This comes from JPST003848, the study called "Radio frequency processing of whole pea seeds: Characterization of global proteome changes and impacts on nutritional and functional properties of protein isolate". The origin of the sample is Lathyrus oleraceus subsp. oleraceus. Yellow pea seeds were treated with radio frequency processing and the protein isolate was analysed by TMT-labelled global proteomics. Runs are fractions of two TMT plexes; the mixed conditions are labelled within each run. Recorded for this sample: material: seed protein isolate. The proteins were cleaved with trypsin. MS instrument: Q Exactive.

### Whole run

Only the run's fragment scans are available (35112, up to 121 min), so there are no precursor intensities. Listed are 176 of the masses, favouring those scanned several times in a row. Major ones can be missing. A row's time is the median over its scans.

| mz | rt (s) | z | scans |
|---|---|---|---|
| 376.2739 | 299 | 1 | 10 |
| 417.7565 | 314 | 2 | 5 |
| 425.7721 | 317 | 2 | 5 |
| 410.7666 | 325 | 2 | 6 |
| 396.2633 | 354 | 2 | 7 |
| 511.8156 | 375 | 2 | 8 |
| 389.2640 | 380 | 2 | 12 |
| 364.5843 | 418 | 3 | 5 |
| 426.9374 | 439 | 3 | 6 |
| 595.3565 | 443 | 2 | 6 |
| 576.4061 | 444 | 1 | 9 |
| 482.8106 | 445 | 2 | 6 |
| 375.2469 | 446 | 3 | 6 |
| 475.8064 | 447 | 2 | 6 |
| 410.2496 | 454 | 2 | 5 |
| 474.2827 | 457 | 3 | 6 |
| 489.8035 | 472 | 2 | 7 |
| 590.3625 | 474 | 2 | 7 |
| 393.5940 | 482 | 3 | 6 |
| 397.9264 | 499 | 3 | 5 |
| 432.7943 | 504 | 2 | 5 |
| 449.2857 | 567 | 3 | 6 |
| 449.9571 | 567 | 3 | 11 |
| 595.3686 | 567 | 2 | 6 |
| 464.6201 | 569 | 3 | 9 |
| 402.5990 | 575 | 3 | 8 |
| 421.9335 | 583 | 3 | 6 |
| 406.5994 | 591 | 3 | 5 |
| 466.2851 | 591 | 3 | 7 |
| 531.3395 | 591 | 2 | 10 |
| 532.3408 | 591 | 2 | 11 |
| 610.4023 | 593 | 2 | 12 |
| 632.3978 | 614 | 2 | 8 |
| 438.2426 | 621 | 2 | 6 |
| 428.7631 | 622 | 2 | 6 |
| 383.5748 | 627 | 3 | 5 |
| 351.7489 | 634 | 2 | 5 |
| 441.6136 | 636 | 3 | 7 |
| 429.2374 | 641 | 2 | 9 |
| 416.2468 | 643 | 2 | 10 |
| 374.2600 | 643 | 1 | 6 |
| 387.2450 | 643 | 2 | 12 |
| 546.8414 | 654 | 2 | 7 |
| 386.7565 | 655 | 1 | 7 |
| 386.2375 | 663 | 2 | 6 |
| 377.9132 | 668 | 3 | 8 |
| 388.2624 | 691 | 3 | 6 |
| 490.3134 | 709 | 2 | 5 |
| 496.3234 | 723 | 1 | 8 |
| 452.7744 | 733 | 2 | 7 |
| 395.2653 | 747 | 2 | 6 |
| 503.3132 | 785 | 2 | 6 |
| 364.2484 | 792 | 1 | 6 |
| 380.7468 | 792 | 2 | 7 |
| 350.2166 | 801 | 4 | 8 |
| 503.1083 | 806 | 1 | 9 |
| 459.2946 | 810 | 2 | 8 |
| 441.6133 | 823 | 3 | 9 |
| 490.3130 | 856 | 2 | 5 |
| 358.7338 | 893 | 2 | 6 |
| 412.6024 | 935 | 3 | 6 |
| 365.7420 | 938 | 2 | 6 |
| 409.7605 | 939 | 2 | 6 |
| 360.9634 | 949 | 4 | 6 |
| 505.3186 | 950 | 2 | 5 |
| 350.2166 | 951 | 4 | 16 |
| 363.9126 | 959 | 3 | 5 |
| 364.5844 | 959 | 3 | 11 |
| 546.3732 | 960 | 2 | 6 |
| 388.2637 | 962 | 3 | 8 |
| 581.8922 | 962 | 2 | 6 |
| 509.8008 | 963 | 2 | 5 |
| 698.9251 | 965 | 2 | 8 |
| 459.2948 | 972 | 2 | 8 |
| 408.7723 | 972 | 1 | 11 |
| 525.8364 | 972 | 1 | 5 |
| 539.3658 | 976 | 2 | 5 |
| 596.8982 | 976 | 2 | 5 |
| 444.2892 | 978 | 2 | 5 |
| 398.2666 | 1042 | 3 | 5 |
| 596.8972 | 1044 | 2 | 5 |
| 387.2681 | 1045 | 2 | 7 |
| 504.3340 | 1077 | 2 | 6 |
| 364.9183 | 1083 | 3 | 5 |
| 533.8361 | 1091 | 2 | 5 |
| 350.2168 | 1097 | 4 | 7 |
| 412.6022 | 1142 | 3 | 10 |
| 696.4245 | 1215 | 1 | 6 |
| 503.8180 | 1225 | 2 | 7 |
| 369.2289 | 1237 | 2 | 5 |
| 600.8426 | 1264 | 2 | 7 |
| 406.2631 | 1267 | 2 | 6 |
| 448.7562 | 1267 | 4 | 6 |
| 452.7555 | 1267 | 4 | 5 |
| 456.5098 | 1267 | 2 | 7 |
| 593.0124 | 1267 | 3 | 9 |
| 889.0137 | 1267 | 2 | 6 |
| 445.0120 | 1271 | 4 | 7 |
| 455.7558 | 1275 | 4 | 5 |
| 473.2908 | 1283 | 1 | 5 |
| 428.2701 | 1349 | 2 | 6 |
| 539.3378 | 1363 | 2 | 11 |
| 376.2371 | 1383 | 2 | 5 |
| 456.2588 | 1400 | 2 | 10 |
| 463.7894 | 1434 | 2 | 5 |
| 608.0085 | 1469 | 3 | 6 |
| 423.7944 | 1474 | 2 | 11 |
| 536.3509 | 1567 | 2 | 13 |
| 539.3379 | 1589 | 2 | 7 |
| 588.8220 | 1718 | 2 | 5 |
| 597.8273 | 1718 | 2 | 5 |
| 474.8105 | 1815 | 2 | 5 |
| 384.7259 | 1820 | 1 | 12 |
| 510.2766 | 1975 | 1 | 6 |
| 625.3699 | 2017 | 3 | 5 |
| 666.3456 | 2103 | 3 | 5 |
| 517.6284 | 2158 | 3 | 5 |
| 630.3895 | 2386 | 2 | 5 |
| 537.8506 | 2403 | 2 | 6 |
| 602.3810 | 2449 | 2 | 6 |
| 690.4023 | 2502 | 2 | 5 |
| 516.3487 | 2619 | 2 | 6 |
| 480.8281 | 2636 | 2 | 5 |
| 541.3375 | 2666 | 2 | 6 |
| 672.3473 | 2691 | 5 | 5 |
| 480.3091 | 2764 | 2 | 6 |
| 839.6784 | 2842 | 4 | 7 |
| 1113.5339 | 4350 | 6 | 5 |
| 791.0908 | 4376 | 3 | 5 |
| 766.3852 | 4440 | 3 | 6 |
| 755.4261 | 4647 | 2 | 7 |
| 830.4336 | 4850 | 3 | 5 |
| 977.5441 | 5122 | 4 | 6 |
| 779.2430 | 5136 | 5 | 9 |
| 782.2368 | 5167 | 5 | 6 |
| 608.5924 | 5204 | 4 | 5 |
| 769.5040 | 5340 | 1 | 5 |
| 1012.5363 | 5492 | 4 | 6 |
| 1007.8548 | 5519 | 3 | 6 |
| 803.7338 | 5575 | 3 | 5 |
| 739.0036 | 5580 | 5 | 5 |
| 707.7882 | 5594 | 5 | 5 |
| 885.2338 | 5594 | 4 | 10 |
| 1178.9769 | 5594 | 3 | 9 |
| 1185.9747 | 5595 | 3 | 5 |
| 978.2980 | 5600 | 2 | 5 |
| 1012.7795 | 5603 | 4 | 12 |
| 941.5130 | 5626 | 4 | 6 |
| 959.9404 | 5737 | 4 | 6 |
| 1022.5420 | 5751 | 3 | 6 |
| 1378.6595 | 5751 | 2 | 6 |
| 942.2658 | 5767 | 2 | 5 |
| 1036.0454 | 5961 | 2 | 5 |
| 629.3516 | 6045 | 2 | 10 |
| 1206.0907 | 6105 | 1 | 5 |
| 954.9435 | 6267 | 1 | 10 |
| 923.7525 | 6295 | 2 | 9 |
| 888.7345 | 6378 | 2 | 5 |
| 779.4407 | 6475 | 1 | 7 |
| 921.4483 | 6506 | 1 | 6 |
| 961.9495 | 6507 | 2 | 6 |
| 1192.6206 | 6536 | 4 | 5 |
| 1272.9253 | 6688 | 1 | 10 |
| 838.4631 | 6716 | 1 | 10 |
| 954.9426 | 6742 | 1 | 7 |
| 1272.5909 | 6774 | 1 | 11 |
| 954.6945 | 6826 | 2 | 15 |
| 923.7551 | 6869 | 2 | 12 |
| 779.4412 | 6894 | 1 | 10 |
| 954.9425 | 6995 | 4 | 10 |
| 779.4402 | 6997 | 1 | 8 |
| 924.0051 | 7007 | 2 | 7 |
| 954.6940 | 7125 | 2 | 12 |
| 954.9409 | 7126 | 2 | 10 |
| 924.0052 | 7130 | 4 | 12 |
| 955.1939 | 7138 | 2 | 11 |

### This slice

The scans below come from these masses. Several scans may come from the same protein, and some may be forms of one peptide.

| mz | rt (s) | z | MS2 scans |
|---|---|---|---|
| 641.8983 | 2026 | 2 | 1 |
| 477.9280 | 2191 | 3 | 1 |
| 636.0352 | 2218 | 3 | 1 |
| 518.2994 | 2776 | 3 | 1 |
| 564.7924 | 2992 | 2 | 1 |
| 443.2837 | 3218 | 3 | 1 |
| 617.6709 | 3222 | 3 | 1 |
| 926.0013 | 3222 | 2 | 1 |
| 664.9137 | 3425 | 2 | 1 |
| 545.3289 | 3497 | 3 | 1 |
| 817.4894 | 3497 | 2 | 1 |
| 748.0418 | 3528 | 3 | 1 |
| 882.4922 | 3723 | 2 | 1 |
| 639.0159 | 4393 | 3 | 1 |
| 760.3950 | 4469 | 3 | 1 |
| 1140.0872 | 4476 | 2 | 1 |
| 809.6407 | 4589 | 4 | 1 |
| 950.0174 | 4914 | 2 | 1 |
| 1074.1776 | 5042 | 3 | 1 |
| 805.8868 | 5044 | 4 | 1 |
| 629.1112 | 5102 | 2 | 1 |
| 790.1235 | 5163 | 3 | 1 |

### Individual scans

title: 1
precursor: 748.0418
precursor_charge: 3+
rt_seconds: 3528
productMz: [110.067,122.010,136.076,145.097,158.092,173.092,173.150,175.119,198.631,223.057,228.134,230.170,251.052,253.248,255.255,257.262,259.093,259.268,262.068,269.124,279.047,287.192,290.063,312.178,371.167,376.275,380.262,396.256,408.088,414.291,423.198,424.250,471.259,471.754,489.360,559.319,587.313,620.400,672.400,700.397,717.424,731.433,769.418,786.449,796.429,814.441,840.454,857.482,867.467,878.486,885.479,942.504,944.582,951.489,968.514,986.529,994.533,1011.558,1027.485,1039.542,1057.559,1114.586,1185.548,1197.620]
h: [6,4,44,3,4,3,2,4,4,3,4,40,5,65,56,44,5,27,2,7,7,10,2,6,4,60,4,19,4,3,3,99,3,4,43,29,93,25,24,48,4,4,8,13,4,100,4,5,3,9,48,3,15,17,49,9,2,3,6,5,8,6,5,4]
Annotated peaks:
| m/z | ion |
|---|---|
| 376.275 | y(1)+ +K[+229.1629] |
| 489.360 | y(2)+ +L |
| 620.400 | y(3)+ +M |
| 878.486 | y(5)+ +EE |
| 1027.485 | y(6)+ +C[+45.9877] |
| 1185.548 | y(8)+ +GT |
| 287.192 | b(1)+ +[+229.1629]-G |
| 424.250 | b(2)+ +H |
| 587.313 | b(3)+ +Y |
| 700.397 | b(4)+ +L |
| 814.441 | b(5)+ +N |
| 885.479 | b(6)+ +A |
| 986.529 | b(7)+ +T |
| 1057.559 | b(8)+ +A |
| 1114.586 | b(9)+ +G |
| 731.433 | y(4)-H2O+ |
| 796.429 | b(5)-H2O+ |
| 867.467 | b(6)-H2O+ |
| 968.514 | b(7)-H2O+ |
| 1197.620 | b(10)-H2O+ |
| 396.256 | a(2)+ |
| 559.319 | a(3)+ |
| 672.400 | a(4)+ |
| 786.449 | a(5)+ |
| 857.482 | a(6)+ |
| 145.097 | internal AT-CO |
| 173.092 | internal AT |
| 223.057 | internal TC[+45.9877]-CO |
| 228.134 | internal LN |
| 251.052 | internal TC[+45.9877] |
| 259.093 | internal EE |
| 279.047 | internal C[+45.9877]E |
| 408.088 | internal C[+45.9877]EE |
| 136.076 | immonium Y |
| 230.170 | whole tag |
Possible sequences:
1) [+229.1629]-GHYLNATAGTC[+45.9877]EEMLK[+229.1629]	90%
From: Ribulose bisphosphate carboxylase large chain (rbcL, P04717)

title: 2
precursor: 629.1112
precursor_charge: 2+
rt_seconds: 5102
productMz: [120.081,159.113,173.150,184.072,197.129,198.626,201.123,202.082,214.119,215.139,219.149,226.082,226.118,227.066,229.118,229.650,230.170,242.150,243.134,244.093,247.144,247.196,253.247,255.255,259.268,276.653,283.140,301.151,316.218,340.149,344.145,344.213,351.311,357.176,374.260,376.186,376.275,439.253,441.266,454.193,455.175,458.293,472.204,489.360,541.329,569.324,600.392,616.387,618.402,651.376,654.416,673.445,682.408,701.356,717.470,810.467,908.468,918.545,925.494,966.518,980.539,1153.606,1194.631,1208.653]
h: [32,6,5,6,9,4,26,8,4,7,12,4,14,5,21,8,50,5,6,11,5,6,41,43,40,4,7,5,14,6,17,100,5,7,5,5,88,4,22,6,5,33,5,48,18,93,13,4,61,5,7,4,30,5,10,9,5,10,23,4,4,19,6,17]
Annotated peaks: no ion series assigned
Possible sequences: no peptide assigned

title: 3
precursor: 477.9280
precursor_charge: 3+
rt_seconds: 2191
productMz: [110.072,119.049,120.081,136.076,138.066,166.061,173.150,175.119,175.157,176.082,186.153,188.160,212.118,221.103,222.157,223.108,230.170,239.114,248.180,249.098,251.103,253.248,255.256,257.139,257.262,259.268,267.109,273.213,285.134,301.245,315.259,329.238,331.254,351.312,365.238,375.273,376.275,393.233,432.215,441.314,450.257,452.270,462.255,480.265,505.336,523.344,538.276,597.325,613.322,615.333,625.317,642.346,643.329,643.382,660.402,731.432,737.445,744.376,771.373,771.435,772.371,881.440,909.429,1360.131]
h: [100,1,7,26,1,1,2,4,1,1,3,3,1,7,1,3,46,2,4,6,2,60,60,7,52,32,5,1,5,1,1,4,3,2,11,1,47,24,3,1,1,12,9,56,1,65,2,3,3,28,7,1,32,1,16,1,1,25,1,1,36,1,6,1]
Annotated peaks:
| m/z | ion |
|---|---|
| 376.275 | y(1)+ +K[+229.1629] |
| 523.344 | y(2)+ +F |
| 660.402 | y(3)+ +H |
| 393.233 | b(1)+ +[+229.1629]-Y |
| 480.265 | b(2)+ +S |
| 643.329 | b(3)+ +Y |
| 772.371 | b(4)+ +E |
| 909.429 | b(5)+ +H |
| 505.336 | y(2)-H2O+ |
| 643.382 | y(3)-NH3+ |
| 771.435 | y(4)-H2O+ |
| 462.255 | b(2)-H2O+ |
| 625.317 | b(3)-H2O+ |
| 365.238 | a(1)+ |
| 452.270 | a(2)+ |
| 615.333 | a(3)+ |
| 744.376 | a(4)+ |
| 881.440 | a(5)+ |
| 223.108 | internal SY-CO |
| 239.114 | internal EH-CO |
| 249.098 | internal EH-H2O |
| 251.103 | internal SY |
| 257.139 | internal HF-CO |
| 267.109 | internal EH |
| 285.134 | internal HF |
| 110.072 | immonium H |
| 120.081 | immonium F |
| 136.076 | immonium Y |
| 230.170 | whole tag |
Possible sequences:
1) [+229.1629]-YSYEHFK[+229.1629]	99%
From: Aspartyl aminopeptidase (KIW84_054054, A0A9D4WUR9)

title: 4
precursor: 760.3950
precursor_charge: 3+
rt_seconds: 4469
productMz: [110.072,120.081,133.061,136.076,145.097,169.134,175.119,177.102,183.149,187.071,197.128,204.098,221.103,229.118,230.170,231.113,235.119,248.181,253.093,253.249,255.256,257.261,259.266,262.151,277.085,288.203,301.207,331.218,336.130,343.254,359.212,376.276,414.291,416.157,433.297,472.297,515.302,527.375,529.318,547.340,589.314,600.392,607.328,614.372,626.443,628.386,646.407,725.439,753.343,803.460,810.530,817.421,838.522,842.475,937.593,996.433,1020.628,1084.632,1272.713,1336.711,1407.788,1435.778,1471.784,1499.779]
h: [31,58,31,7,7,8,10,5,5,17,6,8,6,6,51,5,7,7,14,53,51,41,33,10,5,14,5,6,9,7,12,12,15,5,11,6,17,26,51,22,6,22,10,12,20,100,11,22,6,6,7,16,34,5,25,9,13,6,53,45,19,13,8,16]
Annotated peaks:
| m/z | ion |
|---|---|
| 133.061 | y(1)+ +N |
| 204.098 | y(2)+ +A |
| 359.212 | b(1)+ +[+229.1629]-E |
| 472.297 | b(2)+ +L |
| 529.318 | b(3)+ +G |
| 628.386 | b(4)+ +V |
| 725.439 | b(5)+ +P |
| 838.522 | b(6)+ +I |
| 937.593 | b(7)+ +V |
| 1084.632 | b(8)+ +M[+15.9949] |
| 1336.711 | b(10)+ +HD |
| 1499.779 | b(11)+ +Y |
| 187.071 | y(2)-NH3+ |
| 1020.628 | b(8)-CH4SO+ |
| 1272.713 | b(10)-CH4SO+ |
| 1435.778 | b(11)-CH4SO+ |
| 331.218 | a(1)+ |
| 600.392 | a(4)+ |
| 810.530 | a(6)+ |
| 1471.784 | a(11)+ |
| 169.134 | internal VP-CO |
| 197.128 | internal VP |
| 253.093 | internal HD |
| 416.157 | internal HDY |
| 110.072 | immonium H |
| 120.081 | immonium F |
| 136.076 | immonium Y |
| 230.170 | whole tag |
Possible sequences:
1) [+229.1629]-ELGVPIVM[+15.9949]HDYLTGGFTAN	95%
2) [+229.1629]-ELGVPIVMH[+15.9949]DYLTGGFTAN	5%
The doubt is over which residue is modified.
From: Ribulose bisphosphate carboxylase large chain (rbcL, P04717)

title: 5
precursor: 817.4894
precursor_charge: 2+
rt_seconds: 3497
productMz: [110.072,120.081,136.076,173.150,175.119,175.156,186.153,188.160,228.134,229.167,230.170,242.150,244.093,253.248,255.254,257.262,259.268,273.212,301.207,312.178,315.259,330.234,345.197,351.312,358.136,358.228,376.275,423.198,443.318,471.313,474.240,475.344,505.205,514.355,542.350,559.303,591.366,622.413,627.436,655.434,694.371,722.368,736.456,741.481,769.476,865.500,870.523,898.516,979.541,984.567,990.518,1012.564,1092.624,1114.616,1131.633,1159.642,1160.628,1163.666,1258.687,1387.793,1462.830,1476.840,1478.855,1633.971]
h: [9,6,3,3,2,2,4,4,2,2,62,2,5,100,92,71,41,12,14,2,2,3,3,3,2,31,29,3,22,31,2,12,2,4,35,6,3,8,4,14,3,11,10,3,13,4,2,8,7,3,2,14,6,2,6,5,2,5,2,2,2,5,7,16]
Annotated peaks:
| m/z | ion |
|---|---|
| 376.275 | y(1)+ +K[+229.1629] |
| 475.344 | y(2)+ +V |
| 622.413 | y(3)+ +F |
| 736.456 | y(4)+ +N |
| 865.500 | y(5)+ +E |
| 979.541 | y(6)+ +N |
| 1092.624 | y(7)+ +L |
| 1163.666 | y(8)+ +A |
| 301.207 | b(1)+ +[+229.1629]-A |
| 358.228 | b(2)+ +G |
| 471.313 | b(3)+ +I |
| 542.350 | b(4)+ +A |
| 655.434 | b(5)+ +L |
| 769.476 | b(6)+ +N |
| 898.516 | b(7)+ +E |
| 1012.564 | b(8)+ +N |
| 273.212 | a(1)+ |
| 330.234 | a(2)+ |
| 443.318 | a(3)+ |
| 514.355 | a(4)+ |
| 627.436 | a(5)+ |
| 741.481 | a(6)+ |
| 870.523 | a(7)+ |
| 984.567 | a(8)+ |
| 1633.971 | parent+ |
| 242.150 | internal GIA |
| 358.136 | internal NEN |
| 505.205 | internal NENF |
| 120.081 | immonium F |
| 230.170 | whole tag |
Possible sequences:
1) [+229.1629]-AGIALNENFVK[+229.1629]	99%
From: Glyceraldehyde-3-phosphate dehydrogenase (KIW84_052836, A0A9D4WR48)

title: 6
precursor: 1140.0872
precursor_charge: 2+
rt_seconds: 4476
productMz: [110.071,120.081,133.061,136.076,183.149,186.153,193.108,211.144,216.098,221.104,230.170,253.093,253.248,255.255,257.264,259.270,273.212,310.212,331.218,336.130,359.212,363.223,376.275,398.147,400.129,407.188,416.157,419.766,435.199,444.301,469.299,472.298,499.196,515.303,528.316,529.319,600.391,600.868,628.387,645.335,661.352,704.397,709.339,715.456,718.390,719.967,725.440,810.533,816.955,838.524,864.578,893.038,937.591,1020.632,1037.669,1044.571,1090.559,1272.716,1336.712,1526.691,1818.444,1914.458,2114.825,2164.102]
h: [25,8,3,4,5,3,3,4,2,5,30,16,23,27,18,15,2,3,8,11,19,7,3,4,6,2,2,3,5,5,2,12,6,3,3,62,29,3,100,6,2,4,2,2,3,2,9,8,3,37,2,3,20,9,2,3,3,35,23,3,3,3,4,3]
Same neutral mass as scan 4, at another charge and at about the same time. The peaks in common include scan 4's b(2)+, b(3)+, b(4)+, b(5)+, b(6)+, b(7)+, b(10)+ and y(1)+.
Annotated peaks:
| m/z | ion |
|---|---|
| 133.061 | y(1)+ +N |
| 359.212 | b(1)+ +[+229.1629]-E |
| 472.298 | b(2)+ +L |
| 529.319 | b(3)+ +G |
| 628.387 | b(4)+ +V |
| 725.440 | b(5)+ +P |
| 838.524 | b(6)+ +I |
| 937.591 | b(7)+ +V |
| 1336.712 | b(10)+ +M[+15.9949]HD |
| 1020.632 | b(8)-CH4SO+ |
| 1272.716 | b(10)-CH4SO+ |
| 331.218 | a(1)+ |
| 444.301 | a(2)+ |
| 600.391 | a(4)+ |
| 810.533 | a(6)+ |
| 183.149 | internal PI-CO |
| 211.144 | internal PI |
| 216.098 | internal TGG |
| 253.093 | internal HD |
| 310.212 | internal VPI |
| 400.129 | internal M[+15.9949]HD |
| 416.157 | internal HDY |
| 499.196 | internal VM[+15.9949]HD |
| 709.339 | internal PIVM[+15.9949]HD |
| 110.071 | immonium H |
| 120.081 | immonium F |
| 136.076 | immonium Y |
| 230.170 | whole tag |
Possible sequences:
1) [+229.1629]-ELGVPIVM[+15.9949]HDYLTGGFTAN	85%
2) [+229.1629]-ELGVPIVMH[+15.9949]DYLTGGFTAN	15%
The doubt is over which residue is modified.
From: Ribulose bisphosphate carboxylase large chain (rbcL, P04717)

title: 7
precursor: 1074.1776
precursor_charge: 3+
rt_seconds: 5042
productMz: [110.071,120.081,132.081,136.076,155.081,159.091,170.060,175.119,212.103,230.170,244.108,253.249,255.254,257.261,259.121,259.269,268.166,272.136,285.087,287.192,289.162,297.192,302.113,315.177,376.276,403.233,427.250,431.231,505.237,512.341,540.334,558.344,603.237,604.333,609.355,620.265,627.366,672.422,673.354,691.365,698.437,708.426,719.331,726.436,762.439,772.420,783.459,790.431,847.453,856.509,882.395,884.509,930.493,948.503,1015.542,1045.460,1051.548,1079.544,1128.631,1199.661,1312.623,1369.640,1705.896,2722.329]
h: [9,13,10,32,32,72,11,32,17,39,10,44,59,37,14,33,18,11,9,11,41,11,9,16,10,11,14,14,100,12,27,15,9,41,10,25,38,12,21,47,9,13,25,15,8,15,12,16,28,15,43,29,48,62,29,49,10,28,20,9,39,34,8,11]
Annotated peaks:
| m/z | ion |
|---|---|
| 175.119 | y(1)+ +R |
| 289.162 | y(3)+ +GG |
| 505.237 | y(5)+ +SE |
| 620.265 | y(6)+ +D |
| 719.331 | y(7)+ +V |
| 882.395 | y(8)+ +Y |
| 1045.460 | y(9)+ +Y |
| 1312.623 | y(12)+ +PGL |
| 1369.640 | y(13)+ +G |
| 287.192 | b(1)+ +[+229.1629]-G |
| 604.333 | b(4)+ +M[+15.9949]GL |
| 691.365 | b(5)+ +S |
| 790.431 | b(6)+ +V |
| 847.453 | b(7)+ +G |
| 948.503 | b(8)+ +T |
| 1079.544 | b(9)+ +M |
| 272.136 | y(3)-NH3+ |
| 603.237 | y(6)-NH3+ |
| 427.250 | b(3)-CH4SO+ |
| 540.334 | b(4)-CH4SO+ |
| 627.366 | b(5)-CH4SO+ |
| 673.354 | b(5)-H2O+ |
| 726.436 | b(6)-CH4SO+ |
| 772.420 | b(6)-H2O+ |
| 783.459 | b(7)-CH4SO+ |
| 884.509 | b(8)-CH4SO+ |
| 930.493 | b(8)-H2O+ |
| 1015.542 | b(9)-CH4SO+ |
| 1128.631 | b(10)-CH4SO+ |
| 1199.661 | b(11)-CH4SO+ |
| 762.439 | a(6)+ |
| 1051.548 | a(9)+ |
| 155.081 | internal GP |
| 212.103 | internal GPG |
| 244.108 | internal GW |
| 268.166 | internal PGL |
| 302.113 | internal WD |
| 431.231 | internal PGLY |
| 136.076 | immonium Y |
| 159.091 | immonium W |
| 230.170 | whole tag |
Possible sequences:
1) [+229.1629]-GM[+15.9949]GLSVGTMIAGWDETGPGLYYVDSEGGR	99%
From: Proteasome subunit beta (KIW84_054048, A0A9D5AE16)

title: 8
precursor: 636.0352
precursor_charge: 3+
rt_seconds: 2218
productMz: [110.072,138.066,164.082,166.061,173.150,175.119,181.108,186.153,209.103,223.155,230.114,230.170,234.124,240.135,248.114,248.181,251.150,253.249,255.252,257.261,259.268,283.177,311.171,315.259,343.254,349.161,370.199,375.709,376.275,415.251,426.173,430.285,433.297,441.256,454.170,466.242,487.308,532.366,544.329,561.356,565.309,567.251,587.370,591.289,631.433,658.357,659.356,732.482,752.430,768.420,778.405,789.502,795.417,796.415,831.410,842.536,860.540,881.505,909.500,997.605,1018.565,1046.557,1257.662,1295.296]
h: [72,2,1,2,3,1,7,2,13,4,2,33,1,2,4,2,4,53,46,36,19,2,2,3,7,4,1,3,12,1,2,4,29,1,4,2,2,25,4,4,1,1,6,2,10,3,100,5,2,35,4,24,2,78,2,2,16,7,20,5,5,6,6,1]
Annotated peaks:
| m/z | ion |
|---|---|
| 376.275 | y(1)+ +K[+229.1629] |
| 433.297 | y(2)+ +G |
| 532.366 | y(3)+ +V |
| 631.433 | y(4)+ +V |
| 732.482 | y(5)+ +T |
| 789.502 | y(6)+ +G |
| 860.540 | y(7)+ +A |
| 997.605 | y(8)+ +H |
| 343.254 | b(1)+ +[+229.1629]-L |
| 430.285 | b(2)+ +S |
| 487.308 | b(3)+ +G |
| 544.329 | b(4)+ +G |
| 659.356 | b(5)+ +D |
| 796.415 | b(6)+ +H |
| 909.500 | b(7)+ +I |
| 1046.557 | b(8)+ +H |
| 842.536 | y(7)-H2O+ |
| 778.405 | b(6)-H2O+ |
| 1257.662 | b(11)-H2O+ |
| 315.259 | a(1)+ |
| 768.420 | a(6)+ |
| 881.505 | a(7)+ |
| 1018.565 | a(8)+ |
| 181.108 | internal HA-CO |
| 209.103 | internal HA |
| 223.155 | internal HI-CO |
| 230.114 | internal AGT |
| 251.150 | internal HI |
| 110.072 | immonium H |
| 230.170 | whole tag |
Possible sequences:
1) [+229.1629]-LSGGDHIHAGTVVGK[+229.1629]	99%
From: Ribulose bisphosphate carboxylase large chain (rbcL, P04717)

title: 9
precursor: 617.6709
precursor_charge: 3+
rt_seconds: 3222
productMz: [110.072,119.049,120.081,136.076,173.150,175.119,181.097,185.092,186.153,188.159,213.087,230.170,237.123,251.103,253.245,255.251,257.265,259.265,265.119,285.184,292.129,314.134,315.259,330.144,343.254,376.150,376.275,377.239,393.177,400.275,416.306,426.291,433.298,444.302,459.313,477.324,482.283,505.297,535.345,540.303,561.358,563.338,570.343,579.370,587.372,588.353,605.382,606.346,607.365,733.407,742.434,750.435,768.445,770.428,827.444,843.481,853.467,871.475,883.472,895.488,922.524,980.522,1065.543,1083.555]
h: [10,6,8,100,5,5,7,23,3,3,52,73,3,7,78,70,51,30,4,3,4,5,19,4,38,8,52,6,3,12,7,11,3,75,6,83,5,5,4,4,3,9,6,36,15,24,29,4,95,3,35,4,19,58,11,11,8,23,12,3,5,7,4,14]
Annotated peaks:
| m/z | ion |
|---|---|
| 376.275 | y(1)+ +K[+229.1629] |
| 477.324 | y(2)+ +T |
| 605.382 | y(3)+ +Q |
| 768.445 | y(4)+ +Y |
| 883.472 | y(5)+ +D |
| 980.522 | y(6)+ +P |
| 343.254 | b(1)+ +[+229.1629]-L |
| 444.302 | b(2)+ +T |
| 607.365 | b(3)+ +Y |
| 770.428 | b(4)+ +Y |
| 871.475 | b(5)+ +T |
| 1083.555 | b(7)+ +PD |
| 459.313 | y(2)-H2O+ |
| 587.372 | y(3)-H2O+ |
| 588.353 | y(3)-NH3+ |
| 750.435 | y(4)-H2O+ |
| 426.291 | b(2)-H2O+ |
| 853.467 | b(5)-H2O+ |
| 1065.543 | b(7)-H2O+ |
| 315.259 | a(1)+ |
| 416.306 | a(2)+ |
| 579.370 | a(3)+ |
| 742.434 | a(4)+ |
| 843.481 | a(5)+ |
| 185.092 | internal PD-CO |
| 213.087 | internal PD |
| 237.123 | internal TY-CO |
| 265.119 | internal TY |
| 292.129 | internal YQ |
| 314.134 | internal TPD |
| 376.150 | internal PDY |
| 393.177 | internal YQT |
| 136.076 | immonium Y |
| 230.170 | whole tag |
Possible sequences:
1) [+229.1629]-LTYYTPDYQTK[+229.1629]	99%
From: Ribulose bisphosphate carboxylase large chain (rbcL, P04717)

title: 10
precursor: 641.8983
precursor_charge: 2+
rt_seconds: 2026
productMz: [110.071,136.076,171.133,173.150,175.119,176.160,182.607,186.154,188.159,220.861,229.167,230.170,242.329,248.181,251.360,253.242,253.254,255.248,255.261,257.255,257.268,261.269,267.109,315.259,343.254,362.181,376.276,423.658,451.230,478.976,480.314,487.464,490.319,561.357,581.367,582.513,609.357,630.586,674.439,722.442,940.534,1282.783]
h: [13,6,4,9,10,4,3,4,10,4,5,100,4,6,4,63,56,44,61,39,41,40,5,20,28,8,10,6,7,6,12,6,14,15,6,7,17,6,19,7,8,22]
Annotated peaks:
| m/z | ion |
|---|---|
| 376.276 | y(1)+ +K[+229.1629] |
| 490.319 | y(2)+ +N |
| 561.357 | y(3)+ +A |
| 674.439 | y(4)+ +L |
| 940.534 | y(6)+ +HE |
| 343.254 | b(1)+ +[+229.1629]-L |
| 480.314 | b(2)+ +H |
| 609.357 | b(3)+ +E |
| 722.442 | b(4)+ +L |
| 315.259 | a(1)+ |
| 581.367 | a(3)+ |
| 1282.783 | parent+ |
| 451.230 | internal HELA |
| 110.071 | immonium H |
| 230.170 | whole tag |
Possible sequences:
1) [+229.1629]-LHELANK[+229.1629]	99%
From: Proteasome subunit beta (KIW84_054048, A0A9D5AE16)

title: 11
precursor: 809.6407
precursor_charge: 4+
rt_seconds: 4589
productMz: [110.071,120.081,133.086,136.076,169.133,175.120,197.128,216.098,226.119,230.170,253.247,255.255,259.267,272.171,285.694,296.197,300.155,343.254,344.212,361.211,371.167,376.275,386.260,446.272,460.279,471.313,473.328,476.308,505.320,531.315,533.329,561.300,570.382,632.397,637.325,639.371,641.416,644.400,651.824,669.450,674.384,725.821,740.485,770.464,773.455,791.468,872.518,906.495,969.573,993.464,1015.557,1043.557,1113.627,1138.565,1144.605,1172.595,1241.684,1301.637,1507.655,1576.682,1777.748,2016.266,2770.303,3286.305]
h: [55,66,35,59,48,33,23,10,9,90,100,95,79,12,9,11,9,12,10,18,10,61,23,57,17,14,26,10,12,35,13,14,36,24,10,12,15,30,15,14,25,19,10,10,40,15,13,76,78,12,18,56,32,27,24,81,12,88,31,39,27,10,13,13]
Annotated peaks:
| m/z | ion |
|---|---|
| 175.120 | y(1)+ +R |
| 446.272 | y(4)+ +ALS |
| 561.300 | y(5)+ +D |
| 674.384 | y(6)+ +L |
| 773.455 | y(7)+ +V |
| 872.518 | y(8)+ +V |
| 969.573 | y(9)+ +P |
| 1113.627 | y(11)+ +GS |
| 1241.684 | y(13)+ +GA |
| 361.211 | b(1)+ +[+229.1629]-M |
| 460.279 | b(2)+ +V |
| 531.315 | b(3)+ +A |
| 644.400 | b(4)+ +L |
| 791.468 | b(5)+ +F |
| 906.495 | b(6)+ +D |
| 1043.557 | b(7)+ +H |
| 1172.595 | b(8)+ +E |
| 1301.637 | b(9)+ +E |
| 725.821 | b(10)++ +C[+45.9877] |
| 1507.655 | b(11)+ +G |
| 1576.682 | b(12)-H2O+ |
| 1777.748 | b(14)-H2O+ |
| 1015.557 | a(7)+ |
| 1144.605 | a(8)+ |
| 169.133 | internal PV-CO |
| 197.128 | internal PV |
| 216.098 | internal AGS |
| 296.197 | internal PVV |
| 300.155 | internal LDA |
| 110.071 | immonium H |
| 120.081 | immonium F |
| 230.170 | whole tag |
Possible sequences:
1) [+229.1629]-MVALFDHEEC[+45.9877]GSNSAQGAGSPVVLDALSR	90%
From: Aspartyl aminopeptidase (KIW84_054054, A0A9D4WUR9)

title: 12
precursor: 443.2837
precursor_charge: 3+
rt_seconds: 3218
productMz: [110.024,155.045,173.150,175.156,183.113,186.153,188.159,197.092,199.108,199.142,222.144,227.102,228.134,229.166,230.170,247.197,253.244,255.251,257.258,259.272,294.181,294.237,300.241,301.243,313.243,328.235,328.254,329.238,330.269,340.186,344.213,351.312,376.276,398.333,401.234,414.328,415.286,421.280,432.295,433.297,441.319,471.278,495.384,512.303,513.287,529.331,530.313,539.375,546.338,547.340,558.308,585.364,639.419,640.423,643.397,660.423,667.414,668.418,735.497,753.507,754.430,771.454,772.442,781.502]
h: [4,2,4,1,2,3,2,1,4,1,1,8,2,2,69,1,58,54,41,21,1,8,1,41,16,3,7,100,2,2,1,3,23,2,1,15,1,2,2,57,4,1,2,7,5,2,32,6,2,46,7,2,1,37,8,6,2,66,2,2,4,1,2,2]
Annotated peaks:
| m/z | ion |
|---|---|
| 376.276 | y(1)+ +K[+229.1629] |
| 433.297 | y(2)+ +G |
| 547.340 | y(3)+ +N |
| 660.423 | y(4)+ +L |
| 329.238 | b(1)+ +[+229.1629]-V |
| 539.375 | b(3)+ +LP |
| 668.418 | b(4)+ +E |
| 781.502 | b(5)+ +L |
| 415.286 | y(2)-H2O+ |
| 529.331 | y(3)-H2O+ |
| 530.313 | y(3)-NH3+ |
| 643.397 | y(4)-NH3+ |
| 771.454 | y(5)-H2O+ |
| 772.442 | y(5)-NH3+ |
| 301.243 | a(1)+ |
| 414.328 | a(2)+ |
| 640.423 | a(4)+ |
| 753.507 | a(5)+ |
| 199.108 | internal PE-CO |
| 227.102 | internal PE |
| 228.134 | internal LN |
| 340.186 | internal LPE |
| 230.170 | whole tag |
Possible sequences:
1) [+229.1629]-VLPELNGK[+229.1629]	99%
From: Glyceraldehyde-3-phosphate dehydrogenase (KIW84_052836, A0A9D4WR48)

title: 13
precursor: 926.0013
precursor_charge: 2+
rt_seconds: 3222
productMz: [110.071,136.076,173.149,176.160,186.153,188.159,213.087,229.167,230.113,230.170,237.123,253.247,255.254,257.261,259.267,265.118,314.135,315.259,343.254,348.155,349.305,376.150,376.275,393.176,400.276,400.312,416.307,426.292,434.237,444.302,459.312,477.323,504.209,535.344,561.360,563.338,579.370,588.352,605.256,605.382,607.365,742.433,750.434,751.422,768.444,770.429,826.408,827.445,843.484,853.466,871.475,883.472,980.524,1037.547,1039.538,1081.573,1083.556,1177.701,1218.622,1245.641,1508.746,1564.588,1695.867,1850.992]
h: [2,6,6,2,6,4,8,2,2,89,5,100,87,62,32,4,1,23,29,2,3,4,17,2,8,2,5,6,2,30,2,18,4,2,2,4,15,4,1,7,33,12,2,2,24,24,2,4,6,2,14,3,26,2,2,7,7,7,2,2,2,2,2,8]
Same neutral mass as scan 9, in a different charge state and at about the same time. Shared peaks include that scan's b(5)+, b(7)+, y(1)+, y(2)+, y(3)+, y(4)+, y(5)+ and y(6)+.
Annotated peaks:
| m/z | ion |
|---|---|
| 376.275 | y(1)+ +K[+229.1629] |
| 477.323 | y(2)+ +T |
| 605.382 | y(3)+ +Q |
| 768.444 | y(4)+ +Y |
| 883.472 | y(5)+ +D |
| 980.524 | y(6)+ +P |
| 1081.573 | y(7)+ +T |
| 1508.746 | y(10)+ +TYY |
| 343.254 | b(1)+ +[+229.1629]-L |
| 444.302 | b(2)+ +T |
| 607.365 | b(3)+ +Y |
| 770.429 | b(4)+ +Y |
| 871.475 | b(5)+ +T |
| 1083.556 | b(7)+ +PD |
| 459.312 | y(2)-H2O+ |
| 588.352 | y(3)-NH3+ |
| 750.434 | y(4)-H2O+ |
| 751.422 | y(4)-NH3+ |
| 426.292 | b(2)-H2O+ |
| 853.466 | b(5)-H2O+ |
| 315.259 | a(1)+ |
| 416.307 | a(2)+ |
| 579.370 | a(3)+ |
| 742.433 | a(4)+ |
| 843.484 | a(5)+ |
| 1850.992 | parent+ |
| 314.135 | internal TPD |
| 376.150 | internal PDY |
| 393.176 | internal YQT |
| 504.209 | internal PDYQ |
| 605.256 | internal PDYQT |
| 136.076 | immonium Y |
| 230.170 | whole tag |
Possible sequences:
1) [+229.1629]-LTYYTPDYQTK[+229.1629]	99%
From: Ribulose bisphosphate carboxylase large chain (rbcL, P04717)

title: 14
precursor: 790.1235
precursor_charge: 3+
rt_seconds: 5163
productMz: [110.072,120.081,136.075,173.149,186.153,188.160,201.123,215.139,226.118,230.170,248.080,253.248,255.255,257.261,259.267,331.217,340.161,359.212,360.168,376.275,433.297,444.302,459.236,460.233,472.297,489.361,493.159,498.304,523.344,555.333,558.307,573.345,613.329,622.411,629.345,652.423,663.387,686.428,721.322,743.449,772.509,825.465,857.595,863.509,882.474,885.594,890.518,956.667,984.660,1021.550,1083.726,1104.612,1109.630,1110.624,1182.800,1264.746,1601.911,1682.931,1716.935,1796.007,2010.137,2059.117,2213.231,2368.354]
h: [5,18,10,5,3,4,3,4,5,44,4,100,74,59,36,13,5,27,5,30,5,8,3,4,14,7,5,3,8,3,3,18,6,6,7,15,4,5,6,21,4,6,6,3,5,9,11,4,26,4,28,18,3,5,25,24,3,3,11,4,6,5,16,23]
Annotated peaks:
| m/z | ion |
|---|---|
| 376.275 | y(1)+ +K[+229.1629] |
| 489.361 | y(2)+ +I |
| 652.423 | y(3)+ +Y |
| 882.474 | y(5)+ +DD |
| 1264.746 | y(8)+ +LLR |
| 1682.931 | y(12)+ |
| 1796.007 | y(13)+ +L |
| 2010.137 | y(15)+ +IT |
| 359.212 | b(1)+ +[+229.1629]-E |
| 472.297 | b(2)+ +I |
| 573.345 | b(3)+ +T |
| 686.428 | b(4)+ +L |
| 743.449 | b(5)+ +G |
| 890.518 | b(6)+ +F |
| 1104.612 | b(8)+ +VD |
| 1601.911 | b(12)+ |
| 1716.935 | b(13)+ +D |
| 1021.550 | y(6)-NH3+ |
| 555.333 | b(3)-H2O+ |
| 331.217 | a(1)+ |
| 444.302 | a(2)+ |
| 2368.354 | parent+ |
| 498.304 | internal DLLR |
| 120.081 | immonium F |
| 136.075 | immonium Y |
| 230.170 | whole tag |
Possible sequences:
1) [+229.1629]-EITLGFVDLLRDDYIK[+229.1629]	99%
From: Ribulose bisphosphate carboxylase large chain (rbcL, P04717)

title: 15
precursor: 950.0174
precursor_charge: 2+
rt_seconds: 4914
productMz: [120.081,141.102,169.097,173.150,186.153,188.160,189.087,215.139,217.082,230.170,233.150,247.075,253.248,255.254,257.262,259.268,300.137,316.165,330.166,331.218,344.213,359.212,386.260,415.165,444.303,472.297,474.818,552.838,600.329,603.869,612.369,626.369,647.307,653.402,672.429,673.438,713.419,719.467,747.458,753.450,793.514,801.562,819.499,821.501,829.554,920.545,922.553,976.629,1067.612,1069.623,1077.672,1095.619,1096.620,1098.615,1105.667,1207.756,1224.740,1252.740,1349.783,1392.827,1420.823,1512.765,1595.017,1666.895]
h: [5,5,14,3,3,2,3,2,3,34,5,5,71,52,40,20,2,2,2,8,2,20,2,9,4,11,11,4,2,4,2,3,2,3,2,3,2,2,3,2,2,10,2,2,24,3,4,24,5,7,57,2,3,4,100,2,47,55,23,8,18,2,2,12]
Annotated peaks:
| m/z | ion |
|---|---|
| 233.150 | y(2)+ +TL |
| 647.307 | y(6)+ |
| 359.212 | b(1)+ +[+229.1629]-E |
| 472.297 | b(2)+ +I |
| 829.554 | b(3)+ +K[+229.1629] |
| 976.629 | b(4)+ +F |
| 1105.667 | b(5)+ +E |
| 1252.740 | b(6)+ +F |
| 1349.783 | b(7)+ +P |
| 1420.823 | b(8)+ +A |
| 1666.895 | b(10)+ +MD |
| 215.139 | y(2)-H2O+ |
| 330.166 | y(3)-H2O+ |
| 331.218 | a(1)+ |
| 444.303 | a(2)+ |
| 801.562 | a(3)+ |
| 1077.672 | a(5)+ |
| 1224.740 | a(6)+ |
| 1392.827 | a(8)+ |
| 141.102 | internal PA-CO |
| 169.097 | internal PA |
| 189.087 | internal DT-CO |
| 217.082 | internal DT |
| 247.075 | internal MD |
| 300.137 | internal PAM |
| 316.165 | internal FPA |
| 415.165 | internal PAMD |
| 747.458 | internal IK[+229.1629]FE |
| 120.081 | immonium F |
| 230.170 | whole tag |
Possible sequences:
1) [+229.1629]-EIK[+229.1629]FEFPAMDTL	99%
From: Ribulose bisphosphate carboxylase large chain (rbcL, P04717)

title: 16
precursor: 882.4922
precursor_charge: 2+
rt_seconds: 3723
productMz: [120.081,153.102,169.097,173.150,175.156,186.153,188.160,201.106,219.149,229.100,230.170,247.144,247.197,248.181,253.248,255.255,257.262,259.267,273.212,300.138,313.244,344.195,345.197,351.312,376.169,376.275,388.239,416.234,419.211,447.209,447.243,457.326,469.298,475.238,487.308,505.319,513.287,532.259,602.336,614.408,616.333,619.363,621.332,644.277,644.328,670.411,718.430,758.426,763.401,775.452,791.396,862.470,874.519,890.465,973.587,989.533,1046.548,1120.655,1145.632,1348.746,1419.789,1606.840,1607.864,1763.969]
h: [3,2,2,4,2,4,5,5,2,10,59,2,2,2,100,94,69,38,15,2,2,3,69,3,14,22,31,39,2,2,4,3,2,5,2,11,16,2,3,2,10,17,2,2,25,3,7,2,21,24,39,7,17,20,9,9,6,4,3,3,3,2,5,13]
Annotated peaks:
| m/z | ion |
|---|---|
| 376.275 | y(1)+ +K[+229.1629] |
| 505.319 | y(2)+ +E |
| 619.363 | y(3)+ +N |
| 718.430 | y(4)+ +V |
| 775.452 | y(5)+ +G |
| 874.519 | y(6)+ +V |
| 973.587 | y(7)+ +V |
| 1120.655 | y(8)+ +F |
| 1348.746 | y(10)+ +PM |
| 1419.789 | y(11)+ +A |
| 345.197 | b(1)+ +[+229.1629]-D |
| 416.234 | b(2)+ +A |
| 513.287 | b(3)+ +P |
| 644.328 | b(4)+ +M |
| 791.396 | b(5)+ +F |
| 890.465 | b(6)+ +V |
| 989.533 | b(7)+ +V |
| 1046.548 | b(8)+ +G |
| 1145.632 | b(9)+ +V |
| 487.308 | y(2)-H2O+ |
| 602.336 | y(3)-NH3+ |
| 758.426 | y(5)-NH3+ |
| 388.239 | a(2)+ |
| 616.333 | a(4)+ |
| 763.401 | a(5)+ |
| 862.470 | a(6)+ |
| 1763.969 | parent+ |
| 169.097 | internal AP |
| 201.106 | internal PM-CO |
| 219.149 | internal FV-CO |
| 229.100 | internal PM |
| 247.144 | internal FV |
| 300.138 | internal APM |
| 376.169 | internal PMF |
| 447.209 | internal APMF |
| 475.238 | internal PMFV |
| 120.081 | immonium F |
| 230.170 | whole tag |
Possible sequences:
1) [+229.1629]-DAPMFVVGVNEK[+229.1629]	99%
From: Glyceraldehyde-3-phosphate dehydrogenase (KIW84_052836, A0A9D4WR48)

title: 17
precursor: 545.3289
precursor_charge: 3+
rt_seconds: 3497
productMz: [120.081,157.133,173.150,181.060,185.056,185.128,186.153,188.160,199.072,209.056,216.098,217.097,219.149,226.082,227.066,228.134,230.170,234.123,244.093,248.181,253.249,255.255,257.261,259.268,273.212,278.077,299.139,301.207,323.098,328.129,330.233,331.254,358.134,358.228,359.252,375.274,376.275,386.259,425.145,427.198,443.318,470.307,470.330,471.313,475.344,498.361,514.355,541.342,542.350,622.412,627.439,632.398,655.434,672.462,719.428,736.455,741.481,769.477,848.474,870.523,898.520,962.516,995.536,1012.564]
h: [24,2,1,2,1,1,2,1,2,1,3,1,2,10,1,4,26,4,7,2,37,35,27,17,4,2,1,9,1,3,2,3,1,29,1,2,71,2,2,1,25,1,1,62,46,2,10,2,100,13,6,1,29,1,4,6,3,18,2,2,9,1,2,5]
Same neutral mass as scan 5, at another charge and at about the same time. Recurring here: that scan's b(5)+, b(6)+, b(7)+, b(8)+, y(1)+, y(2)+, y(3)+ and y(4)+.
Annotated peaks:
| m/z | ion |
|---|---|
| 376.275 | y(1)+ +K[+229.1629] |
| 475.344 | y(2)+ +V |
| 622.412 | y(3)+ +F |
| 736.455 | y(4)+ +N |
| 301.207 | b(1)+ +[+229.1629]-A |
| 358.228 | b(2)+ +G |
| 471.313 | b(3)+ +I |
| 542.350 | b(4)+ +A |
| 655.434 | b(5)+ +L |
| 769.477 | b(6)+ +N |
| 898.520 | b(7)+ +E |
| 1012.564 | b(8)+ +N |
| 359.252 | y(1)-NH3+ |
| 719.428 | y(4)-NH3+ |
| 848.474 | y(5)-NH3+ |
| 962.516 | y(6)-NH3+ |
| 995.536 | b(8)-NH3+ |
| 273.212 | a(1)+ |
| 330.233 | a(2)+ |
| 443.318 | a(3)+ |
| 514.355 | a(4)+ |
| 627.439 | a(5)+ |
| 741.481 | a(6)+ |
| 870.523 | a(7)+ |
| 157.133 | internal IA-CO |
| 185.128 | internal IA |
| 216.098 | internal NE-CO |
| 226.082 | internal NE-H2O |
| 228.134 | internal LN |
| 244.093 | internal NE |
| 358.134 | internal NEN |
| 120.081 | immonium F |
| 230.170 | whole tag |
Possible sequences:
1) [+229.1629]-AGIALNENFVK[+229.1629]	99%
From: Glyceraldehyde-3-phosphate dehydrogenase (KIW84_052836, A0A9D4WR48)

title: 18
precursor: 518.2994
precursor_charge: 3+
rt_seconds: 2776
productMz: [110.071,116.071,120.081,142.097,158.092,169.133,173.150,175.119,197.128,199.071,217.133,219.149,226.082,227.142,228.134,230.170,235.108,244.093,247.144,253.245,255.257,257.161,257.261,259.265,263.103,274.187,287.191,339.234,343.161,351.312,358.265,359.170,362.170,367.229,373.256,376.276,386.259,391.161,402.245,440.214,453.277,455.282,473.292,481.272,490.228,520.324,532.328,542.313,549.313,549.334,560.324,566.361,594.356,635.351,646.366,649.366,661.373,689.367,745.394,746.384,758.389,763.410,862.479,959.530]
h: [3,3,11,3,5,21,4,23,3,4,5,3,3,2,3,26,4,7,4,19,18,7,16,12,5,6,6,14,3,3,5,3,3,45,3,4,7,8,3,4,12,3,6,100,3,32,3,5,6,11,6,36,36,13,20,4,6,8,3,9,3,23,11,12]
Annotated peaks:
| m/z | ion |
|---|---|
| 175.119 | y(1)+ +R |
| 274.187 | y(2)+ +V |
| 373.256 | y(3)+ +V |
| 520.324 | y(4)+ +F |
| 635.351 | y(5)+ +D |
| 763.410 | y(6)+ +Q |
| 862.479 | y(7)+ +V |
| 959.530 | y(8)+ +P |
| 367.229 | b(1)+ +[+229.1629]-H |
| 481.272 | b(2)+ +N |
| 594.356 | b(3)+ +L |
| 158.092 | y(1)-NH3+ |
| 257.161 | y(2)-NH3+ |
| 745.394 | y(6)-H2O+ |
| 746.384 | y(6)-NH3+ |
| 339.234 | a(1)+ |
| 453.277 | a(2)+ |
| 566.361 | a(3)+ |
| 169.133 | internal PV-CO |
| 197.128 | internal PV |
| 219.149 | internal FV-CO |
| 228.134 | internal NL |
| 235.108 | internal DF-CO |
| 244.093 | internal QD |
| 247.144 | internal FV |
| 263.103 | internal DF |
| 343.161 | internal VQD |
| 362.170 | internal DFV |
| 391.161 | internal QDF |
| 440.214 | internal PVQD |
| 490.228 | internal VQDF |
| 110.071 | immonium H |
| 120.081 | immonium F |
| 230.170 | whole tag |
Possible sequences:
1) [+229.1629]-HNLPVQDFVVR	99%
From: Aspartyl aminopeptidase (KIW84_054054, A0A9D4WUR9)
Probably co-isolated: [+229.1629]-GVSSESEPFNLR, charge 3, m/z 517.61; its peaks: b(2)+ 386.259, y(3)+ 402.245, b(3)+ 473.292, y(4)+ 549.313, b(4)+ 560.324, y(5)+ 646.366, b(5)+ 689.367

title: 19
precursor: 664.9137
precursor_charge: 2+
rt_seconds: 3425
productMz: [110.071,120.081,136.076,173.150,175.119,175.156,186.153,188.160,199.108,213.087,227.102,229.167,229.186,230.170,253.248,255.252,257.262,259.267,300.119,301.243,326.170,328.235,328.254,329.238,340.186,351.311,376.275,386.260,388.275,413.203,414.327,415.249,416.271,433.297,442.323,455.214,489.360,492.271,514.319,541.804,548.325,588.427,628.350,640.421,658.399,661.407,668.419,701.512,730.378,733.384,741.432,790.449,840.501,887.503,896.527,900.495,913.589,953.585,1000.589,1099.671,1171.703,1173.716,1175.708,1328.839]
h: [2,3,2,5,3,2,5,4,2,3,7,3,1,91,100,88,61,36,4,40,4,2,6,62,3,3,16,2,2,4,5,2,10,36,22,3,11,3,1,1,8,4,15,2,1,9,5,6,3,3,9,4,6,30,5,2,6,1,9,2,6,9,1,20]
Against scan 12, this peptide measures about 0.98 Da heavier. Shared peaks include that scan's b(1)+, b(4)+, y(1)+ and y(2)+. Shifted by that mass: scan 12's y(3)+ to 548.325, y(4)+ to 661.407.
Annotated peaks:
| m/z | ion |
|---|---|
| 376.275 | y(1)+ +K[+229.1629] |
| 433.297 | y(2)+ +G |
| 548.325 | y(3)+ +N[+0.9840] |
| 661.407 | y(4)+ +L |
| 790.449 | y(5)+ +E |
| 887.503 | y(6)+ +P |
| 1000.589 | y(7)+ +L |
| 329.238 | b(1)+ +[+229.1629]-V |
| 442.323 | b(2)+ +L |
| 668.419 | b(4)+ +PE |
| 896.527 | b(6)+ +LN[+0.9840] |
| 416.271 | y(2)-NH3+ |
| 301.243 | a(1)+ |
| 414.327 | a(2)+ |
| 640.421 | a(4)+ |
| 340.186 | internal LPE |
| 455.214 | internal PELN[+0.9840] |
| 230.170 | whole tag |
Possible sequences:
1) [+229.1629]-VLPELN[+0.9840]GK[+229.1629]	99%
From: Glyceraldehyde-3-phosphate dehydrogenase (KIW84_052836, A0A9D4WR48)

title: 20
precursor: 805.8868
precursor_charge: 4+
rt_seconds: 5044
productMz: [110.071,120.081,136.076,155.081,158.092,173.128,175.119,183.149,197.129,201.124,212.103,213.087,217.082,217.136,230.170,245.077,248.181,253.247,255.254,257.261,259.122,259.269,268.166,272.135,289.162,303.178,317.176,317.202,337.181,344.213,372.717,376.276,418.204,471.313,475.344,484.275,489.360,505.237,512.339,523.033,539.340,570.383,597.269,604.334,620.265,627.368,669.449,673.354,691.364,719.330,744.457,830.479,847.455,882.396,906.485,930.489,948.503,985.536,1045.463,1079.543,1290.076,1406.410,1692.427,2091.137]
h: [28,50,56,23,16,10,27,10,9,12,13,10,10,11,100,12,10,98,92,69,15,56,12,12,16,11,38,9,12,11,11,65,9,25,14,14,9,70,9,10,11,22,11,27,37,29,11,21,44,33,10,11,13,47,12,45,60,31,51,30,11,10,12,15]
Same neutral mass as scan 7, at another charge and at about the same time. The peaks in common include scan 7's b(9)+, y(1)+, y(3)+, y(5)+, y(6)+, y(7)+, y(8)+ and y(9)+.
Annotated peaks:
| m/z | ion |
|---|---|
| 175.119 | y(1)+ +R |
| 289.162 | y(3)+ +GG |
| 418.204 | y(4)+ +E |
| 505.237 | y(5)+ +S |
| 620.265 | y(6)+ +D |
| 719.330 | y(7)+ +V |
| 882.396 | y(8)+ +Y |
| 1045.463 | y(9)+ +Y |
| 604.334 | b(4)+ |
| 691.364 | b(5)+ +S |
| 847.455 | b(7)+ +VG |
| 948.503 | b(8)+ +T |
| 1079.543 | b(9)+ +M |
| 158.092 | y(1)-NH3+ |
| 272.135 | y(3)-NH3+ |
| 627.368 | b(5)-CH4SO+ |
| 673.354 | b(5)-H2O+ |
| 930.489 | b(8)-H2O+ |
| 212.103 | internal GPG |
| 268.166 | internal PGL |
| 136.076 | immonium Y |
| 230.170 | whole tag |
Possible sequences:
1) [+229.1629]-GM[+15.9949]GLSVGTMIAGWDETGPGLYYVDSEGGR	90%
From: Proteasome subunit beta (KIW84_054048, A0A9D5AE16)

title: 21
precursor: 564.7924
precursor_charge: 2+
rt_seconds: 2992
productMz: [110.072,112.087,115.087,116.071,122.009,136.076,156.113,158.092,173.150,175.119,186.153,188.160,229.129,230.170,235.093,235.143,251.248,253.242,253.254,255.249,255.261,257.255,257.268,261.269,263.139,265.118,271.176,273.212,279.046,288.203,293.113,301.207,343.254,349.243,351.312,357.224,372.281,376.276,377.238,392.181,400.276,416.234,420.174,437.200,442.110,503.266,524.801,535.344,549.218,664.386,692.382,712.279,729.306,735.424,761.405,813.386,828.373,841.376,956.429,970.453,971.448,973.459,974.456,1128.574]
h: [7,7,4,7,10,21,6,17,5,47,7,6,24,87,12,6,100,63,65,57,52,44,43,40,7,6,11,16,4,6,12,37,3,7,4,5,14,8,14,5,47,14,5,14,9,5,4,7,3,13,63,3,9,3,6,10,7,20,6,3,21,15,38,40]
Annotated peaks:
| m/z | ion |
|---|---|
| 175.119 | y(1)+ +R |
| 288.203 | y(2)+ +L |
| 437.200 | y(3)+ +C[+45.9877] |
| 729.306 | y(5)+ +YE |
| 828.373 | y(6)+ +V |
| 301.207 | b(1)+ +[+229.1629]-A |
| 400.276 | b(2)+ +V |
| 692.382 | b(4)+ +YE |
| 841.376 | b(5)+ +C[+45.9877] |
| 158.092 | y(1)-NH3+ |
| 271.176 | y(2)-NH3+ |
| 420.174 | y(3)-NH3+ |
| 549.218 | y(4)-NH3+ |
| 712.279 | y(5)-NH3+ |
| 273.212 | a(1)+ |
| 372.281 | a(2)+ |
| 535.344 | a(3)+ |
| 664.386 | a(4)+ |
| 813.386 | a(5)+ |
| 1128.574 | parent+ |
| 392.181 | internal VYE |
| 442.110 | internal YEC[+45.9877] |
| 112.087 | immonium R-NH3 |
| 136.076 | immonium Y |
| 230.170 | whole tag |
Possible sequences:
1) [+229.1629]-AVYEC[+45.9877]LR	90%
From: Ribulose bisphosphate carboxylase large chain (rbcL, P04717)

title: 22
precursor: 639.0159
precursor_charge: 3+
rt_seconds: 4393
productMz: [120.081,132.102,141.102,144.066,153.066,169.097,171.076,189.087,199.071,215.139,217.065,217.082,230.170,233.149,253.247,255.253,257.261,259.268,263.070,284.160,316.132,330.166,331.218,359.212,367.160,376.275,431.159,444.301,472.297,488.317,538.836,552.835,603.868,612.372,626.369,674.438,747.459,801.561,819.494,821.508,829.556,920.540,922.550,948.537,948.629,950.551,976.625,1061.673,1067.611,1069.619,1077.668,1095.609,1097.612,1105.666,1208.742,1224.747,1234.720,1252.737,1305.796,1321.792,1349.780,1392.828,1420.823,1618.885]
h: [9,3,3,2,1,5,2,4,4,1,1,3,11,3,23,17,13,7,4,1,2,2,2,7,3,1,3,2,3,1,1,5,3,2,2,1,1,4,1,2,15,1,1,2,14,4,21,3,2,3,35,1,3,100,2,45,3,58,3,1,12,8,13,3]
Compared with scan 15, the neutral mass is about 16.01 Da heavier. Recurring here: that scan's b(2)+, b(3)+, b(4)+, b(5)+, b(6)+, b(7)+, b(8)+ and y(2)+.
Annotated peaks:
| m/z | ion |
|---|---|
| 132.102 | y(1)+ +L |
| 233.149 | y(2)+ +T |
| 359.212 | b(1)+ +[+229.1629]-E |
| 472.297 | b(2)+ +I |
| 829.556 | b(3)+ +K[+229.1629] |
| 976.625 | b(4)+ +F |
| 1105.666 | b(5)+ +E |
| 1252.737 | b(6)+ +F |
| 1349.780 | b(7)+ +P |
| 1420.823 | b(8)+ +A |
| 215.139 | y(2)-H2O+ |
| 330.166 | y(3)-H2O+ |
| 1234.720 | b(6)-H2O+ |
| 1618.885 | b(10)-CH4SO+ |
| 331.218 | a(1)+ |
| 444.301 | a(2)+ |
| 801.561 | a(3)+ |
| 948.629 | a(4)+ |
| 1077.668 | a(5)+ |
| 1321.792 | a(7)+ |
| 1392.828 | a(8)+ |
| 141.102 | internal PA-CO |
| 169.097 | internal PA |
| 189.087 | internal DT-CO |
| 199.071 | internal DT-H2O |
| 217.082 | internal DT |
| 263.070 | internal M[+15.9949]D |
| 316.132 | internal PAM[+15.9949] |
| 431.159 | internal PAM[+15.9949]D |
| 747.459 | internal IK[+229.1629]FE |
| 120.081 | immonium F |
| 230.170 | whole tag |
Possible sequences:
1) [+229.1629]-EIK[+229.1629]FEFPAM[+15.9949]DTL	99%
From: Ribulose bisphosphate carboxylase large chain (rbcL, P04717)

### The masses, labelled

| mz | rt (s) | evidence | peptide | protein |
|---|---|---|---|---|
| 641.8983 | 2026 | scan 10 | [+229.1629]-LHELANK[+229.1629] | Proteasome subunit beta (A0A9D5AE16) |
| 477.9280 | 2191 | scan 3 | [+229.1629]-YSYEHFK[+229.1629] | Aspartyl aminopeptidase (A0A9D4WUR9) |
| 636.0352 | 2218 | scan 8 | [+229.1629]-LSGGDHIHAGTVVGK[+229.1629] | rbcL |
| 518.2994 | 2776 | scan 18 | [+229.1629]-HNLPVQDFVVR | Aspartyl aminopeptidase (A0A9D4WUR9) |
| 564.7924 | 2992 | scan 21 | [+229.1629]-AVYEC[+45.9877]LR | rbcL |
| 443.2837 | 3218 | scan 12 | [+229.1629]-VLPELNGK[+229.1629] | Glyceraldehyde-3-phosphate dehydrogenase (A0A9D4WR48) |
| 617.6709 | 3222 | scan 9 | [+229.1629]-LTYYTPDYQTK[+229.1629] | rbcL |
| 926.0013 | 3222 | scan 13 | [+229.1629]-LTYYTPDYQTK[+229.1629] | rbcL |
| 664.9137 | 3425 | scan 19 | [+229.1629]-VLPELN[+0.9840]GK[+229.1629] | Glyceraldehyde-3-phosphate dehydrogenase (A0A9D4WR48) |
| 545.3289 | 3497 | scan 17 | [+229.1629]-AGIALNENFVK[+229.1629] | Glyceraldehyde-3-phosphate dehydrogenase (A0A9D4WR48) |
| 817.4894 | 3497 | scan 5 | [+229.1629]-AGIALNENFVK[+229.1629] | Glyceraldehyde-3-phosphate dehydrogenase (A0A9D4WR48) |
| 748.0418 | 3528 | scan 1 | [+229.1629]-GHYLNATAGTC[+45.9877]EEMLK[+229.1629] | rbcL |
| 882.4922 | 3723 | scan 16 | [+229.1629]-DAPMFVVGVNEK[+229.1629] | Glyceraldehyde-3-phosphate dehydrogenase (A0A9D4WR48) |
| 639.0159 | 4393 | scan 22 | [+229.1629]-EIK[+229.1629]FEFPAM[+15.9949]DTL | rbcL |
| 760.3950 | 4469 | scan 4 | [+229.1629]-ELGVPIVM[+15.9949]HDYLTGGFTAN (site uncertain) | rbcL |
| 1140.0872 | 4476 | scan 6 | [+229.1629]-ELGVPIVM[+15.9949]HDYLTGGFTAN (site uncertain) | rbcL |
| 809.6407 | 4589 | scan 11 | [+229.1629]-MVALFDHEEC[+45.9877]GSNSAQGAGSPVVLDALSR | Aspartyl aminopeptidase (A0A9D4WUR9) |
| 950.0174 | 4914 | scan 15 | [+229.1629]-EIK[+229.1629]FEFPAMDTL | rbcL |
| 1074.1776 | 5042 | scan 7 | [+229.1629]-GM[+15.9949]GLSVGTMIAGWDETGPGLYYVDSEGGR | Proteasome subunit beta (A0A9D5AE16) |
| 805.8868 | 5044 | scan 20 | [+229.1629]-GM[+15.9949]GLSVGTMIAGWDETGPGLYYVDSEGGR | Proteasome subunit beta (A0A9D5AE16) |
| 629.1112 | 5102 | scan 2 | unknown | - |
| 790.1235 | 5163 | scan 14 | [+229.1629]-EITLGFVDLLRDDYIK[+229.1629] | rbcL |

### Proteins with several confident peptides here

- Scans 1, 4, 6, 8, 9, 13, 14, 15, 21 and 22: 7 peptides of Ribulose bisphosphate carboxylase large chain (rbcL, P04717). These scans cover residues 22-32, 188-194, 237-252, 259-277, 320-334, 340-355 and 464-475 of its 475 residues.
- Scans 3, 11 and 18: 3 peptides of Aspartyl aminopeptidase (KIW84_054054, A0A9D4WUR9). These scans cover residues 304-332, 409-419 and 464-470 of its 487 residues.
- Scans 5, 12, 16, 17 and 19: 3 peptides of Glyceraldehyde-3-phosphate dehydrogenase (KIW84_052836, A0A9D4WR48). These scans cover residues 132-143, 225-232 and 304-314 of its 340 residues.
- Scans 7, 10 and 20: 2 peptides of Proteasome subunit beta (KIW84_054048, A0A9D5AE16). These scans cover residues 120-126 and 147-175 of its 272 residues.